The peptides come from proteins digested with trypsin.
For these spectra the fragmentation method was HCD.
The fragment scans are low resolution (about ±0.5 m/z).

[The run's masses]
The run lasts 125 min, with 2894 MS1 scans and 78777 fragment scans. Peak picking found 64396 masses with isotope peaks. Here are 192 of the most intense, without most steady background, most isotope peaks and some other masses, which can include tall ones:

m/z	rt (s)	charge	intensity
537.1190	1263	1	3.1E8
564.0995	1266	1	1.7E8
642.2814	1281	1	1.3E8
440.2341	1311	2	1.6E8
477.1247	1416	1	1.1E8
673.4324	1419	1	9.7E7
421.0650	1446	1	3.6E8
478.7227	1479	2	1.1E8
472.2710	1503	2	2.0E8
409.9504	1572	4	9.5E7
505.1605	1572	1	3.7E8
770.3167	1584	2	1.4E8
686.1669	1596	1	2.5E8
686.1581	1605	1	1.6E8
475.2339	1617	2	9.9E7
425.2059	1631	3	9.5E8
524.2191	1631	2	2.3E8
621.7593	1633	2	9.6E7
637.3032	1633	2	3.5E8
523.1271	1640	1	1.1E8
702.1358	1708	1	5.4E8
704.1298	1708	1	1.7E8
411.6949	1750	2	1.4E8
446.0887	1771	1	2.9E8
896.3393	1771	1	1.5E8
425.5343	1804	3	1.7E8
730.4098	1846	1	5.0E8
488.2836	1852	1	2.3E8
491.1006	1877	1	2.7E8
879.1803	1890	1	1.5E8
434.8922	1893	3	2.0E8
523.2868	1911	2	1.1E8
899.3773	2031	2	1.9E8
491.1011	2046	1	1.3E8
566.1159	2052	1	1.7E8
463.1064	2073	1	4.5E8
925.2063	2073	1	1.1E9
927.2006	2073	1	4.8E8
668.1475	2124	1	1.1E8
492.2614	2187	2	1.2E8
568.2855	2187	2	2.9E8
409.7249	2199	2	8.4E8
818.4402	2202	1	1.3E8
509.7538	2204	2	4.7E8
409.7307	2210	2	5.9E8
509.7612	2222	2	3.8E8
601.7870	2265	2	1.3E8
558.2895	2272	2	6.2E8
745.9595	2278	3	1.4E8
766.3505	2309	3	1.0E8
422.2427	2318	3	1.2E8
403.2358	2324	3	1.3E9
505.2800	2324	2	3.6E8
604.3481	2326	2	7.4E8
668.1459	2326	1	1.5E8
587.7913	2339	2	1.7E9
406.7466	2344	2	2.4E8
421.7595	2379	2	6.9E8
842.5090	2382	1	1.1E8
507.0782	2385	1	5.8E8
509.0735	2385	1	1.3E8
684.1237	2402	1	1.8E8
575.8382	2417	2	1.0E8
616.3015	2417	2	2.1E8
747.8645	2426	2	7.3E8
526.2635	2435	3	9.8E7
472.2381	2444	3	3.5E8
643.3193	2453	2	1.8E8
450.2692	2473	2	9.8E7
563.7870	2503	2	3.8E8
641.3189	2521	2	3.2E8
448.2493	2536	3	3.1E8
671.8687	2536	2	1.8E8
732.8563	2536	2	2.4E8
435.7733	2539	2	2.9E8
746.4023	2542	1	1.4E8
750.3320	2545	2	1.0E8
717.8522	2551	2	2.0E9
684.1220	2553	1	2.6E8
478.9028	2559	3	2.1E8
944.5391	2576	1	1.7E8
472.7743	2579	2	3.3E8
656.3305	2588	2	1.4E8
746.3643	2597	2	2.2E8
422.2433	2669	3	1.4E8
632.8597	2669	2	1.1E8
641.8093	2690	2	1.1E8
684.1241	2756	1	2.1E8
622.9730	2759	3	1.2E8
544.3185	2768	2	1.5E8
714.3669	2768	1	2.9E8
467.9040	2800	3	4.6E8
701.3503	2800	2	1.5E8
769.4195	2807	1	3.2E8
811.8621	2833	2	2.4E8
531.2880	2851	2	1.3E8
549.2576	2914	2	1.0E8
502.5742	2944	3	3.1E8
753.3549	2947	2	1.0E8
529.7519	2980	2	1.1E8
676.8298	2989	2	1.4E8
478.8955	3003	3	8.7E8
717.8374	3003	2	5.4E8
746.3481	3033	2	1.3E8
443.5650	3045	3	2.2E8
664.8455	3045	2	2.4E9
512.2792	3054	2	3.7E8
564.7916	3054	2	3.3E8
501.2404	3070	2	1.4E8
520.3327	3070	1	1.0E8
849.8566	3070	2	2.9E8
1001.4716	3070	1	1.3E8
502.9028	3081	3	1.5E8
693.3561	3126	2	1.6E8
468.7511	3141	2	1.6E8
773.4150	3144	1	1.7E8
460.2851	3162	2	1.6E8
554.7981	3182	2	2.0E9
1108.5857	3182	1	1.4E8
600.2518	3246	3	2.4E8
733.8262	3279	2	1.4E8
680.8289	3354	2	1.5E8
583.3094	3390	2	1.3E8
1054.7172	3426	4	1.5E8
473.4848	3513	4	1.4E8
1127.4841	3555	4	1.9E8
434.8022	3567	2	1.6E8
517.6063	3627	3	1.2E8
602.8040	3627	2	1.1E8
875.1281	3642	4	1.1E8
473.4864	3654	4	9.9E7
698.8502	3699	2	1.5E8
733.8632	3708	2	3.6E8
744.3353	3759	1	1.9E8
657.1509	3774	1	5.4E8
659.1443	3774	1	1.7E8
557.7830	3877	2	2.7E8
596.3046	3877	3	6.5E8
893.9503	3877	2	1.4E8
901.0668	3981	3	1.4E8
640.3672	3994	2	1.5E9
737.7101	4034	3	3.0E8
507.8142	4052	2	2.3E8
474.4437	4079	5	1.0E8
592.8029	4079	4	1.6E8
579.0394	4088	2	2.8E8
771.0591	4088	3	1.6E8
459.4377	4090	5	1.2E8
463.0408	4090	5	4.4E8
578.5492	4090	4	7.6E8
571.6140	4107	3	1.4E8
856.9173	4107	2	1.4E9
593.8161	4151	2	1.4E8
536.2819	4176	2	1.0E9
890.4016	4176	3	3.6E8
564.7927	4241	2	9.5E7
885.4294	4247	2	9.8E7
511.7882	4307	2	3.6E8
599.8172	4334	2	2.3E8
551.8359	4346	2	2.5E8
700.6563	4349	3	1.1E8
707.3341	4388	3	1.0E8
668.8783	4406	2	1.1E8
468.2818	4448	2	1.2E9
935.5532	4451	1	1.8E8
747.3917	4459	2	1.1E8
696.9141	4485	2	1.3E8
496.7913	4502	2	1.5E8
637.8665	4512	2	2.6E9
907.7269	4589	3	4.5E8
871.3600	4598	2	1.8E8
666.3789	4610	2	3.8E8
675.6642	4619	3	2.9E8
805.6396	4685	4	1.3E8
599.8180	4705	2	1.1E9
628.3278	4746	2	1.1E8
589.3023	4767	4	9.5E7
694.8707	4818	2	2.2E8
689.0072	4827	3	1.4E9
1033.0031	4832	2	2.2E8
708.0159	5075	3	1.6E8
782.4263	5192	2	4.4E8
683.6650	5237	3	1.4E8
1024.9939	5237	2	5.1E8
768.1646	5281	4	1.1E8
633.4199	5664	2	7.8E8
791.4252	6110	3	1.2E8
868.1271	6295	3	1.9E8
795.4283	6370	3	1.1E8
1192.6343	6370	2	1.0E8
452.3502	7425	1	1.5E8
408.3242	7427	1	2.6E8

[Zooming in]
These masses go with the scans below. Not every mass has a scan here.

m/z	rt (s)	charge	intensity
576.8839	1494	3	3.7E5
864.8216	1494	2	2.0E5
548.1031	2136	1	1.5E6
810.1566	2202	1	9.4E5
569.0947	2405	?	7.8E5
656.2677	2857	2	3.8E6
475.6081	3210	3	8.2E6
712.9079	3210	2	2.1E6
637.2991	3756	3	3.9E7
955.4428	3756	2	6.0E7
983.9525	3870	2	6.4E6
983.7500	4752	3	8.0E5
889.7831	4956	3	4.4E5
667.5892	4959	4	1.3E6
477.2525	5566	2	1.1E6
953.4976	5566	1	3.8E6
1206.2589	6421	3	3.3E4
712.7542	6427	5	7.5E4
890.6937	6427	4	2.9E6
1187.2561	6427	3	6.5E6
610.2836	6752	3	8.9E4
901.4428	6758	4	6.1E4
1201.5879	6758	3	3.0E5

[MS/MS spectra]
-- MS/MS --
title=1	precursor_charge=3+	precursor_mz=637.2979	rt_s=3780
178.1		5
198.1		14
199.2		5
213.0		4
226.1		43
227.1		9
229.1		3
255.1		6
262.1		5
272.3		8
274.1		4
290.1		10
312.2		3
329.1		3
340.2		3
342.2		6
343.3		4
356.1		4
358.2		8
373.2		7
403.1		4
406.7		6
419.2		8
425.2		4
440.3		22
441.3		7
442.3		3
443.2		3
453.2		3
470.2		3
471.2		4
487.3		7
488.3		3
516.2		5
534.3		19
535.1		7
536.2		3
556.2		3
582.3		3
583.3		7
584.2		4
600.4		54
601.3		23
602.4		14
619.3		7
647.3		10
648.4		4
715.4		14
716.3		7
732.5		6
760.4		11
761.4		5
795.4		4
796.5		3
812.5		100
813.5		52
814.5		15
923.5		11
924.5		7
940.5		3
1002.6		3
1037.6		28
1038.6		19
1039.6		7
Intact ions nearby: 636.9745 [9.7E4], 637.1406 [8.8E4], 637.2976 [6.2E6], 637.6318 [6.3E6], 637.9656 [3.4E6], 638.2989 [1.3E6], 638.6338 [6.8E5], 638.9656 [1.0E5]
Marked peaks:
y2	272.3
y4	440.3
y5	600.4
y6	715.4
y6^2	358.2
y7	812.5
y8	940.5
y9	1037.6
b2	290.1
b3	419.2
b4	534.3
b5	647.3
b6	760.4
y5-H2O	582.3
y5-NH3	583.3
y7-NH3	795.4
y8-NH3	923.5
b4-H2O	516.2
a2	262.1
a5	619.3
y4 isotope	441.3
b4 isotope	535.1
y5 isotope	601.3
b5 isotope	648.4
y6 isotope	716.3
b6 isotope	761.4
y7 isotope	813.5
y8-NH3 isotope	924.5
y9 isotope	1038.6
Candidate peptides:
1. C[Carbamidomethyl]EEDLLLPQPDC[Carbamidomethyl]PAPR: 99%

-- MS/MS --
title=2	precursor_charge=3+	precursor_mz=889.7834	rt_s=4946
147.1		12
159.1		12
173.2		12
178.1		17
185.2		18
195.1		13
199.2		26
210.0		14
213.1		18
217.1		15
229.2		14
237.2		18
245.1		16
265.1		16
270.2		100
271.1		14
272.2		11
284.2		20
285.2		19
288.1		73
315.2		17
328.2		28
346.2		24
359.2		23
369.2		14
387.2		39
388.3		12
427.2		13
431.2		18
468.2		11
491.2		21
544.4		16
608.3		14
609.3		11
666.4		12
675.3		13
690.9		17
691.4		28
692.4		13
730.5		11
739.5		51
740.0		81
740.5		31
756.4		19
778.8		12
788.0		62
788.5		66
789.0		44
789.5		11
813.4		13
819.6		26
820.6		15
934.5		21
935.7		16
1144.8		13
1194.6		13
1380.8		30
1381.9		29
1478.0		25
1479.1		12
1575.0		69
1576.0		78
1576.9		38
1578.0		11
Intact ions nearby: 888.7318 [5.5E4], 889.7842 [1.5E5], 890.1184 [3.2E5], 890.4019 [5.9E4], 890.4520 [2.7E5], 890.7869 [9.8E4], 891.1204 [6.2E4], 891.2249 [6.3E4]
Marked peaks:
y2	284.2
y3	431.2
y4	544.4
y5	691.4
y5^2	346.2
y6	819.6
y7	934.5
y11	1380.8
y11^2	690.9
y12	1478.0
y12^2	739.5
y13	1575.0
y13^2	788.0
b3	288.1
b4	387.2
b7	730.5
b3-H2O	270.2
b4-H2O	369.2
b8-H2O	813.4
y1 or a2	147.1
b5-H2O or y7^2	468.2
b4 isotope	388.3
y5 isotope	692.4
y6 isotope	820.6
y7 isotope	935.7
y11 isotope	1381.9
y12 isotope	1479.1
y13 isotope	1576.0
Candidate peptides:
1. SSLVVDETYVPPPFSDDKFIFHK: 99%

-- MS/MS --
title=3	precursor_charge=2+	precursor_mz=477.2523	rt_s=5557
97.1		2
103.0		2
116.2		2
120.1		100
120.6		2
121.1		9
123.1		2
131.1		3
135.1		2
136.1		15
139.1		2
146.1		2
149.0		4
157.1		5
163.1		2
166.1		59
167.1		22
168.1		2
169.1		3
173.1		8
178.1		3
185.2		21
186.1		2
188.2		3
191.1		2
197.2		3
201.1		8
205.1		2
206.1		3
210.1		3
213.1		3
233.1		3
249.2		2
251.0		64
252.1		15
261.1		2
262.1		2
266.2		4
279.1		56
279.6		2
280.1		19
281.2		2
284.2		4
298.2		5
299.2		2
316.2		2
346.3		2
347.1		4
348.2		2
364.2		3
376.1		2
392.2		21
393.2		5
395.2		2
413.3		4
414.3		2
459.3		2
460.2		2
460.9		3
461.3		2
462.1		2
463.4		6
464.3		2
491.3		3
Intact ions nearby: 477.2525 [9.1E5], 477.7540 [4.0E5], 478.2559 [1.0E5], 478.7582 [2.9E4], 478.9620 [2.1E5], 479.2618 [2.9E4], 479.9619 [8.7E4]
Marked peaks:
y1	166.1
b3	392.2
b4	491.3
a2	251.0
a3	364.2
b2 or y2	279.1
imm F	120.1
imm Y	136.1
b3 isotope	393.2
Candidate peptides:
1. DYIVPSLF: 90%

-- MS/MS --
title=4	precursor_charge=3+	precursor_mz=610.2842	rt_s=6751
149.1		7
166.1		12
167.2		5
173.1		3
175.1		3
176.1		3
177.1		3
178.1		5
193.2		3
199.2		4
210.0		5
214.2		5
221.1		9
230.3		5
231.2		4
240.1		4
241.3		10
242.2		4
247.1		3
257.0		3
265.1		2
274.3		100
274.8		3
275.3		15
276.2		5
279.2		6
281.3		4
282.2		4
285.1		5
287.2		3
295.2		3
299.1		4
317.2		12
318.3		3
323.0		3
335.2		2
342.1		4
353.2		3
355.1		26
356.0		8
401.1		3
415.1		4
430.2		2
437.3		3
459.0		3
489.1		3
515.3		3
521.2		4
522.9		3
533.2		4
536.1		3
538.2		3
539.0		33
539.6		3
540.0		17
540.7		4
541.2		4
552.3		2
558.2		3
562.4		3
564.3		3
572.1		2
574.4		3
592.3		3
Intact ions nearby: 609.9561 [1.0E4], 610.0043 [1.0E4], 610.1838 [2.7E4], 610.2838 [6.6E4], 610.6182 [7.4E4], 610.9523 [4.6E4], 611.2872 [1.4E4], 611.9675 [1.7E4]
Marked peaks:
y1	175.1
y2^2	166.1
y4^2	274.3
y9^3	355.1
b4	539.0
Candidate peptides:
1. EFDFVEDAETVESRR: 40%
2. something unlisted: 60%

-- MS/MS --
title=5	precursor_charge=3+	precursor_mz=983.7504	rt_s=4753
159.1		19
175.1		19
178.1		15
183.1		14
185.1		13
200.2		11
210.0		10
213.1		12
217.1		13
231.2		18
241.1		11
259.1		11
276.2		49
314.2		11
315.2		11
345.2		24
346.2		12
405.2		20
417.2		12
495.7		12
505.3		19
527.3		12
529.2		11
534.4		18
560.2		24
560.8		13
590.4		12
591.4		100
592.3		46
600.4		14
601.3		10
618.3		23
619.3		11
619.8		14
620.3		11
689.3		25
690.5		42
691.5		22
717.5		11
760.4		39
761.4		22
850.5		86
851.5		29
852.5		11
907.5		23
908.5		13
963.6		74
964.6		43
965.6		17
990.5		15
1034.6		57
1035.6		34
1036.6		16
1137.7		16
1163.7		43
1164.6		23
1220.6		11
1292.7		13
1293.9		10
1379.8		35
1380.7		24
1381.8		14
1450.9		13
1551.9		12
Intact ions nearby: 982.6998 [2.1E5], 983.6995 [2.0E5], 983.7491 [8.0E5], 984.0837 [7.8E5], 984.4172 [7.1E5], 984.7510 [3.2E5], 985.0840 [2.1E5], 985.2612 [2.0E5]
Marked peaks:
y1	175.1
y2	276.2
y3	405.2
y4	534.4
y5	591.4
y6	690.5
y7	850.5
y8	963.6
y9	1034.6
y10	1163.7
y11	1292.7
y12	1379.8
y13	1450.9
y14	1551.9
b3	345.2
b4	505.3
b5	618.3
b6	689.3
b7	760.4
b10	1137.7
b5-H2O	600.4
b9-H2O	990.5
b11-H2O	1220.6
a5	590.4
y5 isotope	592.3
b5 isotope	619.3
y6 isotope	691.5
b7 isotope	761.4
y7 isotope	851.5
y8 isotope	964.6
y9 isotope	1035.6
y10 isotope	1164.6
y11 isotope	1293.9
y12 isotope	1380.7
Candidate peptides:
1. C[Carbamidomethyl]PSC[Carbamidomethyl]IAAFTETC[Carbamidomethyl]TASEEALC[Carbamidomethyl]VGEETR: 99%

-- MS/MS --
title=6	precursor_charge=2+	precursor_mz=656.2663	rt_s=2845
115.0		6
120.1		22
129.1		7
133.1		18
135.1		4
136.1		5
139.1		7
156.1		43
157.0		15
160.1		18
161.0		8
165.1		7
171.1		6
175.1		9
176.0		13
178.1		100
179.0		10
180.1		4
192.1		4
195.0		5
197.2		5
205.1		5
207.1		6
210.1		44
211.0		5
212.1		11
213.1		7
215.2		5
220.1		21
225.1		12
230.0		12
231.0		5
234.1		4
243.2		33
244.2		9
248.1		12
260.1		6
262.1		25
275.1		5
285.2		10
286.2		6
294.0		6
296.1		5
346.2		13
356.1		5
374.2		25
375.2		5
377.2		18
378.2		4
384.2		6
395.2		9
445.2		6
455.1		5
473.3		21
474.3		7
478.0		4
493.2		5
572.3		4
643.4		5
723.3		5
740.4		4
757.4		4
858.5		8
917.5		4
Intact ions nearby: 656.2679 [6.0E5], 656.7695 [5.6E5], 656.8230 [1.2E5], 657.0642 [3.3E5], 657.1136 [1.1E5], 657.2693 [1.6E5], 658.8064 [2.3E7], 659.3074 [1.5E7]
Marked peaks:
y1	156.1
y2	243.2
y3	374.2
y4	473.3
y5	572.3
y6	643.4
y7	757.4
y8	917.5
b2	248.1
b3	395.2
y2-H2O	225.1
y3-H2O	356.1
b2-H2O	230.0
b3-H2O	377.2
b6-NH3	723.3
a1	133.1
a2	220.1
imm F	120.1
y3 isotope	375.2
y4 isotope	474.3
Candidate peptides:
1. C[Carbamidomethyl]SFC[Carbamidomethyl]NAVVMSH: 99%

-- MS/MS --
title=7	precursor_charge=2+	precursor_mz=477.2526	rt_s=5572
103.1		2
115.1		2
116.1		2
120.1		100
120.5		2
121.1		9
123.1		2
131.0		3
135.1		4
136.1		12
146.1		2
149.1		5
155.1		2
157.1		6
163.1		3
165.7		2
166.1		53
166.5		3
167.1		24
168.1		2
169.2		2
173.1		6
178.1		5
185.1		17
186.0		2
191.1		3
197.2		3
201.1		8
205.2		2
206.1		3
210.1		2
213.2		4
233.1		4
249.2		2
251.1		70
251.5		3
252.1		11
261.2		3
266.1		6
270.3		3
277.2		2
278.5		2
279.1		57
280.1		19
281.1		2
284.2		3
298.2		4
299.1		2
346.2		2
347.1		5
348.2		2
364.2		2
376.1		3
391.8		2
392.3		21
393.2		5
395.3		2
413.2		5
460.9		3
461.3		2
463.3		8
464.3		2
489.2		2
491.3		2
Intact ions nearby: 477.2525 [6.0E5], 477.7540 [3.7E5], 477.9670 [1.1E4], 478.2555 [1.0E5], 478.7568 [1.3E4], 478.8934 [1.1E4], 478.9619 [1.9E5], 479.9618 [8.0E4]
The same precursor as scan 3 and at about the same time. Recurring here: scan 3's b3, b4 and y1.
Marked peaks:
y1	166.1
y4	463.3
b3	392.3
b4	491.3
a2	251.1
a3	364.2
b2 or y2	279.1
imm F	120.1
imm Y	136.1
b3 isotope	393.2
y4 isotope	464.3
Candidate peptides:
1. DYIVPSLF: 85%
2. something unlisted: 15%

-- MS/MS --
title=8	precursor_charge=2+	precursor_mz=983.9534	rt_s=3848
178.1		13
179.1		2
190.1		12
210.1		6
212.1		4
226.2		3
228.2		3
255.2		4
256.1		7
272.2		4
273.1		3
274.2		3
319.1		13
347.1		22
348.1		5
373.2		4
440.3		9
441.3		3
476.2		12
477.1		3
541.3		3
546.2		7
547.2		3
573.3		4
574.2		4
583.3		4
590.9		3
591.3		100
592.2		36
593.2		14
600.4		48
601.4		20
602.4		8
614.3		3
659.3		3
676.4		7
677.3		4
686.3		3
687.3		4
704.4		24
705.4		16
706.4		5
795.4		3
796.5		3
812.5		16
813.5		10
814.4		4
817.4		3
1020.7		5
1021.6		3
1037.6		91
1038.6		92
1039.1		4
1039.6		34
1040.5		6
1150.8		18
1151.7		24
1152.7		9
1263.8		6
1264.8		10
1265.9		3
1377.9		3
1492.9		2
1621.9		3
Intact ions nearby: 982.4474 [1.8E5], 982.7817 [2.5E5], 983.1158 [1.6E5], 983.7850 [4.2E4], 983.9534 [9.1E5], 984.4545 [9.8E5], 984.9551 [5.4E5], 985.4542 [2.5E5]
Compared with scan 1, the neutral mass is about 57.02 Da heavier. The peaks in common include scan 1's y2, y4, y5, y7 and y9. Shifted by that mass: scan 1's b2 to 347.1, b3 to 476.2, b4 to 591.3, b5 to 704.4, b6 to 817.4.
Marked peaks:
y2	272.2
y4	440.3
y5	600.4
y7	812.5
y9	1037.6
y10	1150.8
y11	1263.8
b2	347.1
b3	476.2
b4	591.3
b5	704.4
b6	817.4
y2-NH3	255.2
y5-NH3	583.3
y7-NH3	795.4
b4-H2O	573.3
b5-H2O	686.3
b5-NH3	687.3
a1	190.1
a2	319.1
a5	676.4
y4 isotope	441.3
b3 isotope	477.1
b4 isotope	592.2
y5 isotope	601.4
y7 isotope	813.5
Candidate peptides:
1. [Carbamidomethyl]-C[Carbamidomethyl]EEDLLLPQPDC[Carbamidomethyl]PAPR: 75%
2. C[Carbamidomethyl]E[Carbamidomethyl]EDLLLPQPDC[Carbamidomethyl]PAPR: 10%
Localization is not certain.

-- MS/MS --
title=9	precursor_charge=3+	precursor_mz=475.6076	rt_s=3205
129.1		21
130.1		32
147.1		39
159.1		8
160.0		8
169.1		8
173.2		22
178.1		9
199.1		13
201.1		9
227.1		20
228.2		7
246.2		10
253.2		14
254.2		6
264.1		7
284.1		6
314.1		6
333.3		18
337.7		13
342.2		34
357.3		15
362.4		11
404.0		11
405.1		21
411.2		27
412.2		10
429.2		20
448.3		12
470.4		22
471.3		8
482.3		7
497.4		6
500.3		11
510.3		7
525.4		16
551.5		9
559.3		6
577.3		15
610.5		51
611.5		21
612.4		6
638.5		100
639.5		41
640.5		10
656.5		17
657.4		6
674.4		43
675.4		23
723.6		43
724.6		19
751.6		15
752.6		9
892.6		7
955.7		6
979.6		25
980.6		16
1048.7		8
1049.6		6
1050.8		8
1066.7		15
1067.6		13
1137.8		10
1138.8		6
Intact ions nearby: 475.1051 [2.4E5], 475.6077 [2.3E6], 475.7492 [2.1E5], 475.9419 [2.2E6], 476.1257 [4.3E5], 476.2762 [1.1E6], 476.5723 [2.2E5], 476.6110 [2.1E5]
Marked peaks:
y1	147.1
y2	246.2
y3	333.3
y4	448.3
y5	577.3
y6	674.4
y6^2	337.7
y9	955.7
y12^2	656.5
b2	201.1
b4	470.4
b5^2	284.1
b6	638.5
b7	751.6
y1-H2O	129.1
y1-NH3	130.1
y5-H2O	559.3
a2	173.2
b4 isotope	471.3
b6 isotope	639.5
y6 isotope	675.4
b7 isotope	752.6
Candidate peptides:
1. LSLRPALPEDSVK: 99%

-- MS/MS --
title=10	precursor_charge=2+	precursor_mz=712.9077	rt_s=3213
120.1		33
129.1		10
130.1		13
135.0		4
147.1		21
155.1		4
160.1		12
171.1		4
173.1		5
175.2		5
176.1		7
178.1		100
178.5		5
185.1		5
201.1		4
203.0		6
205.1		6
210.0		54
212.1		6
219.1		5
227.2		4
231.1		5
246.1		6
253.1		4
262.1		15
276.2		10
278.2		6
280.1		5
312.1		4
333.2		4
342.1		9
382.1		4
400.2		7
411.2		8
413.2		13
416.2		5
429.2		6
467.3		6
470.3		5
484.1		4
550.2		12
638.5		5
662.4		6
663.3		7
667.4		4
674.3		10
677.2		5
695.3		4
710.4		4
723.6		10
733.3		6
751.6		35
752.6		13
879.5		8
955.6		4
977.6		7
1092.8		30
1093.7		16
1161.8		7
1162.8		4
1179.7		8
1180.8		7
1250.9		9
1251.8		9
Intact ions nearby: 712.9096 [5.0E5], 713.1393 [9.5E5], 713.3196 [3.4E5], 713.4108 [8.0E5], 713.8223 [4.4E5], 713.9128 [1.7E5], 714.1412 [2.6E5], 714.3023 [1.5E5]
The same neutral mass as scan 9, in a different charge state and at about the same time. Recurring here: that scan's b4, b6, b7, y1, y2, y3, y6 and y9.
Marked peaks:
y1	147.1
y2	246.1
y3	333.2
y6	674.3
y9	955.6
b2	201.1
b4	470.3
b6	638.5
b7	751.6
b9	977.6
b10	1092.8
b11	1179.7
y1-H2O	129.1
y1-NH3	130.1
b5-NH3	550.2
b11-H2O	1161.8
a2	173.1
a7	723.6
a12	1250.9
b7 isotope	752.6
b11 isotope	1180.8
Candidate peptides:
1. LSLRPALPEDSVK: 99%

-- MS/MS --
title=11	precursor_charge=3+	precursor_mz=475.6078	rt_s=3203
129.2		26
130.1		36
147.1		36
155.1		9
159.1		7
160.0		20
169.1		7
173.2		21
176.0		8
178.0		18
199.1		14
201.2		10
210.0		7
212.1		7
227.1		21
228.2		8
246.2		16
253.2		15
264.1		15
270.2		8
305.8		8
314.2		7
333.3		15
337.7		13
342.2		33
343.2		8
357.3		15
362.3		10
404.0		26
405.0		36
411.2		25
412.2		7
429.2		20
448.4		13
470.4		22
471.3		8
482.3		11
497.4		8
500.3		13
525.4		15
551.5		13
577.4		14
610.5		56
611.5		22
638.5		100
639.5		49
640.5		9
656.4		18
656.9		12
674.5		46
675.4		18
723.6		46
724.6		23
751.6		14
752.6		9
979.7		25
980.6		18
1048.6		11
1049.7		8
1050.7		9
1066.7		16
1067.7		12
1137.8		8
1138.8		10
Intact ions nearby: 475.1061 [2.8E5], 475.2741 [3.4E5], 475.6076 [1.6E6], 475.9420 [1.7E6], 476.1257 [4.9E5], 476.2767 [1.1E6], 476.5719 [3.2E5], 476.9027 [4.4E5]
The same precursor as scan 9 and at about the same time. The peaks in common include scan 9's b7, y1, y2, y3, y4, y5, y6 and y6^2.
Marked peaks:
y1	147.1
y2	246.2
y3	333.3
y4	448.4
y5	577.4
y6	674.5
y6^2	337.7
b2	201.2
b3	314.2
b4	470.4
b6	638.5
b7	751.6
y1-H2O	129.2
y1-NH3	130.1
a2	173.2
y12^2 or y6-H2O	656.4
b4 isotope	471.3
b6 isotope	639.5
y6 isotope	675.4
b7 isotope	752.6
Candidate peptides:
1. LSLRPALPEDSVK: 99%

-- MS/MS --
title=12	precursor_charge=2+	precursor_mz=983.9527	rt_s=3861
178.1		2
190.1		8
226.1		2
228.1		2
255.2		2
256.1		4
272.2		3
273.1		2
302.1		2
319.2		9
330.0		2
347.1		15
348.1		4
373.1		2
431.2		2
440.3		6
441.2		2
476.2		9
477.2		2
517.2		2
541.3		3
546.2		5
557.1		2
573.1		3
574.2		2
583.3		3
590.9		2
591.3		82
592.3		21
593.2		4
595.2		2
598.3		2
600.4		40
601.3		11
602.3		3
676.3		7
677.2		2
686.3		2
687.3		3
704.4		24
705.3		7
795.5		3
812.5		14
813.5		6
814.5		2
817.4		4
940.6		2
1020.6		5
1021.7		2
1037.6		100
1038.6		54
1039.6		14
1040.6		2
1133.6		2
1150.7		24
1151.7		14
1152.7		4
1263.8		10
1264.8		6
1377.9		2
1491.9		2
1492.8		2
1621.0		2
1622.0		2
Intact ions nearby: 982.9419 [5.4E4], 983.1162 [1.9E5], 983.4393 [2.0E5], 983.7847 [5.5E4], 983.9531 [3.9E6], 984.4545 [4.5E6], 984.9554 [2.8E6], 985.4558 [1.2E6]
Relative to scan 1, the neutral mass is about 57.02 Da heavier. Shared peaks include scan 1's y2, y4, y5, y7, y8 and y9. Moved by the same mass: that scan's b2 to 347.1, b3 to 476.2, b4 to 591.3, b5 to 704.4, b6 to 817.4.
Marked peaks:
y2	272.2
y4	440.3
y5	600.4
y7	812.5
y8	940.6
y9	1037.6
y10	1150.7
y11	1263.8
y13	1491.9
y14	1621.0
b2	347.1
b3	476.2
b4	591.3
b5	704.4
b6	817.4
y2-NH3	255.2
y5-NH3	583.3
y7-NH3	795.5
y9-NH3	1020.6
b4-H2O	573.1
b5-H2O	686.3
a1	190.1
a2	319.2
a5	676.3
y4 isotope	441.2
b3 isotope	477.2
b4 isotope	592.3
y5 isotope	601.3
b5 isotope	705.3
y7 isotope	813.5
y9-NH3 isotope	1021.7
y9 isotope	1038.6
y10 isotope	1151.7
y11 isotope	1264.8
y13 isotope	1492.8
y14 isotope	1622.0
Candidate peptides:
1. [Carbamidomethyl]-C[Carbamidomethyl]EEDLLLPQPDC[Carbamidomethyl]PAPR: 60%
2. C[Carbamidomethyl]E[Carbamidomethyl]EDLLLPQPDC[Carbamidomethyl]PAPR: 15%
3. something unlisted: 25%
Localization is not certain.

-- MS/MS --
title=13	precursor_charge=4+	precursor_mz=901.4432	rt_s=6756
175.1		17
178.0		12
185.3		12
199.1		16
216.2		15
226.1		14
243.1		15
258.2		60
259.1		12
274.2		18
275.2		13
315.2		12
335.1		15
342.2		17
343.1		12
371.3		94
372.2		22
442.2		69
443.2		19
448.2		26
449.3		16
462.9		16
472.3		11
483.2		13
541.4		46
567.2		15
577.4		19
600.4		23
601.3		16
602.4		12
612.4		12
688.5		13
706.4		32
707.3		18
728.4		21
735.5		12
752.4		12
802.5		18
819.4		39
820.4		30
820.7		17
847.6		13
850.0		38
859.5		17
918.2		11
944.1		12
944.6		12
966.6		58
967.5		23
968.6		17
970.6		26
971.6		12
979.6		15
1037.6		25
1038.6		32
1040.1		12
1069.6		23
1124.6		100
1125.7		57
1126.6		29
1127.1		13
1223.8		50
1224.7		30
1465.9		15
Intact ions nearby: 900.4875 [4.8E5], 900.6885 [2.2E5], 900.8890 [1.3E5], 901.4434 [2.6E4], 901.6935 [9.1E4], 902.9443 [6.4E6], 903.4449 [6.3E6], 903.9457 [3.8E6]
Marked peaks:
y1	175.1
y2	335.1
y3	448.2
y4	577.4
y5	706.4
y6	819.4
y7	966.6
y8	1037.6
y9	1124.6
y10	1223.8
y10^2	612.4
y12	1465.9
b2	258.2
b3	371.3
b4	442.2
b5	541.4
b20^2	1069.6
y5-H2O	688.5
b17-H2O^2	859.5
b3 isotope	372.2
b4 isotope	443.2
y5 isotope	707.3
y7 isotope	967.5
y9 isotope	1125.7
y10 isotope	1224.7
Candidate peptides:
1. [Carbamyl]-DVLAVIEKPTGSEQPAGC[Carbamidomethyl]LENQVSAFLEEIC[Carbamidomethyl]R: 85%
2. something unlisted: 15%

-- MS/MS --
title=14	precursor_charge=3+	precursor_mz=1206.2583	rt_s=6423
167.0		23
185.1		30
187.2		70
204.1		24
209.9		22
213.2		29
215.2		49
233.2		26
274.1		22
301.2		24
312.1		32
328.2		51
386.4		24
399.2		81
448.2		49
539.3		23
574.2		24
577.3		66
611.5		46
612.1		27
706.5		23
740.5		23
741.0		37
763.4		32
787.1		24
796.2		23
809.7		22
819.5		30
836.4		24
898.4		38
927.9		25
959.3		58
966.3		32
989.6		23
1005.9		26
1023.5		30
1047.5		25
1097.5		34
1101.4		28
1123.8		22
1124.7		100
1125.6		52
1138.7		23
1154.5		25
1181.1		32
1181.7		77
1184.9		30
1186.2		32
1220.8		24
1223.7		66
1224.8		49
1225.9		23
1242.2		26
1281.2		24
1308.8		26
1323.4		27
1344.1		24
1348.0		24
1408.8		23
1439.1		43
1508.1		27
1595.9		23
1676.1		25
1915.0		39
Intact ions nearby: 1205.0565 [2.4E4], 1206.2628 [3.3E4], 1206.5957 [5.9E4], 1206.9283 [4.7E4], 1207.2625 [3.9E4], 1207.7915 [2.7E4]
Marked peaks:
y3	448.2
y4	577.3
y5	706.5
y6	819.5
y7	966.3
y9	1124.7
y10	1223.7
y25^2	1439.1
y29^3	1097.5
b2	215.2
b3	328.2
b4	399.2
b6	611.5
b7	740.5
b11	1123.8
y17-H2O^2	989.6
a2	187.2
y9 isotope	1125.6
y10 isotope	1224.8
Candidate peptides:
1. DVLAVIEKPTGSE[Carbamidomethyl]QPAGC[Carbamidomethyl]LENQVSAFLEEIC[Carbamidomethyl]R: 15%
2. DVLAVIEKPTGSEQPAGC[Carbamidomethyl]LE[Carbamidomethyl]NQVSAFLEEIC[Carbamidomethyl]R: 10%
3. DVLAVIEK[Carbamidomethyl]PTGSEQPAGC[Carbamidomethyl]LENQVSAFLEEIC[Carbamidomethyl]R: 10%
4. something unlisted: 65%
Localization is not certain.

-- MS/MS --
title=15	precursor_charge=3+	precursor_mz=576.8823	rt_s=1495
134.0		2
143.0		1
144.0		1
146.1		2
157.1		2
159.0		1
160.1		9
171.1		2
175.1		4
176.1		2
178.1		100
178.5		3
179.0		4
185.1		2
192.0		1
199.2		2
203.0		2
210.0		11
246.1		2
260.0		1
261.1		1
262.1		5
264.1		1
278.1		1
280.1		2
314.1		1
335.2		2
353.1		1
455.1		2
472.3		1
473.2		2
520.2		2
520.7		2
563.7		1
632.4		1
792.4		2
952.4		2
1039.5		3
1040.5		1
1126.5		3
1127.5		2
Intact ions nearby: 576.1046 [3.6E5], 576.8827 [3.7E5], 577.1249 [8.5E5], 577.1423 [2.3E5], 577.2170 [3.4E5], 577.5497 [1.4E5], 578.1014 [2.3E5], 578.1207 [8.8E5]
Marked peaks:
y2	335.2
y6	952.4
y7	1039.5
y7^2	520.2
y8	1126.5
b4^2	210.0
b2-H2O	185.1
y7 isotope	1040.5
y8 isotope	1127.5
Candidate peptides:
1. DSESALSSC[Carbamidomethyl]C[Carbamidomethyl]C[Carbamidomethyl]HC[Carbamidomethyl]R: 90%

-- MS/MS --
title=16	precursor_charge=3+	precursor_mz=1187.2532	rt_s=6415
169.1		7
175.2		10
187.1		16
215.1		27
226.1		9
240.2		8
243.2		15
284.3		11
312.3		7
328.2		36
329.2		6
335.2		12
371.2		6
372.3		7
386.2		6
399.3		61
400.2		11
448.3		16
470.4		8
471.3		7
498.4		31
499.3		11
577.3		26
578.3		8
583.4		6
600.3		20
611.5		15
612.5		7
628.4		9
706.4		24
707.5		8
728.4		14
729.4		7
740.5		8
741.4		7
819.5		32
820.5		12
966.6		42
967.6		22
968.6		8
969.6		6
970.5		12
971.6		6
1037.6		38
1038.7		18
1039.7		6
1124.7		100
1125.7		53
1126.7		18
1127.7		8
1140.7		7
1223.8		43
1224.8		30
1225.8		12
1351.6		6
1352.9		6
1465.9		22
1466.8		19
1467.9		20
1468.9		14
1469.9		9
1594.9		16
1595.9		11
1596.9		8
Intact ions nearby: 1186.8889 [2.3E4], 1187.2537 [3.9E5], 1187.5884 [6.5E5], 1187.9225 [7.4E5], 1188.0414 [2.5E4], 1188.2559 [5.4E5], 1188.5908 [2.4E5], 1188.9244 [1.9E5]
Relative to scan 13, this peptide measures about 43.01 Da lighter. Shared peaks include scan 13's y4, y5, y6, y7, y8, y9, y10 and y12. Shifted by that mass: scan 13's b2 to 215.1, b3 to 328.2, b4 to 399.3, b5 to 498.4.
Marked peaks:
y1	175.2
y2	335.2
y3	448.3
y4	577.3
y5	706.4
y6	819.5
y7	966.6
y8	1037.6
y9	1124.7
y10	1223.8
y11	1351.6
y12	1465.9
y13	1594.9
b2	215.1
b3	328.2
b4	399.3
b5	498.4
b6	611.5
b7	740.5
b14	1467.9
a5	470.4
b4 isotope	400.2
b5 isotope	499.3
y4 isotope	578.3
y5 isotope	707.5
y6 isotope	820.5
y7 isotope	967.6
y8 isotope	1038.7
y9 isotope	1125.7
y10 isotope	1224.8
y12 isotope	1466.8
b14 isotope	1468.9
y13 isotope	1595.9
Candidate peptides:
1. DVLAVIEKPTGSEQPAGC[Carbamidomethyl]LENQVSAFLEEIC[Carbamidomethyl]R: 99%

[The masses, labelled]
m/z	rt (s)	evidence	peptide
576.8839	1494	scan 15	DSESALSSC[Carbamidomethyl]C[Carbamidomethyl]C[Carbamidomethyl]HC[Carbamidomethyl]R
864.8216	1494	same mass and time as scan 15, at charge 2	DSESALSSC[Carbamidomethyl]C[Carbamidomethyl]C[Carbamidomethyl]HC[Carbamidomethyl]R
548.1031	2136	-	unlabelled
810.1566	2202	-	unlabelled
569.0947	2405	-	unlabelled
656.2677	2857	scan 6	C[Carbamidomethyl]SFC[Carbamidomethyl]NAVVMSH
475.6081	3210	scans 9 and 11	LSLRPALPEDSVK
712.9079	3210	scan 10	LSLRPALPEDSVK
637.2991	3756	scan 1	C[Carbamidomethyl]EEDLLLPQPDC[Carbamidomethyl]PAPR
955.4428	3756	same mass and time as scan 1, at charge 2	C[Carbamidomethyl]EEDLLLPQPDC[Carbamidomethyl]PAPR
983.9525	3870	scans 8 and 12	[Carbamidomethyl]-C[Carbamidomethyl]EEDLLLPQPDC[Carbamidomethyl]PAPR (site uncertain)
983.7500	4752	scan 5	C[Carbamidomethyl]PSC[Carbamidomethyl]IAAFTETC[Carbamidomethyl]TASEEALC[Carbamidomethyl]VGEETR
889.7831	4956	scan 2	SSLVVDETYVPPPFSDDKFIFHK
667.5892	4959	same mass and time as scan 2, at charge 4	SSLVVDETYVPPPFSDDKFIFHK
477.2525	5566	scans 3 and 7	DYIVPSLF
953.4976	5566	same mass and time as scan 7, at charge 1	DYIVPSLF
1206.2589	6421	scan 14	DVLAVIEKPTGSE[Carbamidomethyl]QPAGC[Carbamidomethyl]LENQVSAFLEEIC[Carbamidomethyl]R (only a guess)
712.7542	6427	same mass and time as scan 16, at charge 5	DVLAVIEKPTGSEQPAGC[Carbamidomethyl]LENQVSAFLEEIC[Carbamidomethyl]R
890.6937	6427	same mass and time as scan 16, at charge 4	DVLAVIEKPTGSEQPAGC[Carbamidomethyl]LENQVSAFLEEIC[Carbamidomethyl]R
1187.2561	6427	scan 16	DVLAVIEKPTGSEQPAGC[Carbamidomethyl]LENQVSAFLEEIC[Carbamidomethyl]R
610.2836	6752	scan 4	EFDFVEDAETVESRR (only a guess)
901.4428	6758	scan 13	[Carbamyl]-DVLAVIEKPTGSEQPAGC[Carbamidomethyl]LENQVSAFLEEIC[Carbamidomethyl]R
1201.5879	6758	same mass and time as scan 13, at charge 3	[Carbamyl]-DVLAVIEKPTGSEQPAGC[Carbamidomethyl]LENQVSAFLEEIC[Carbamidomethyl]R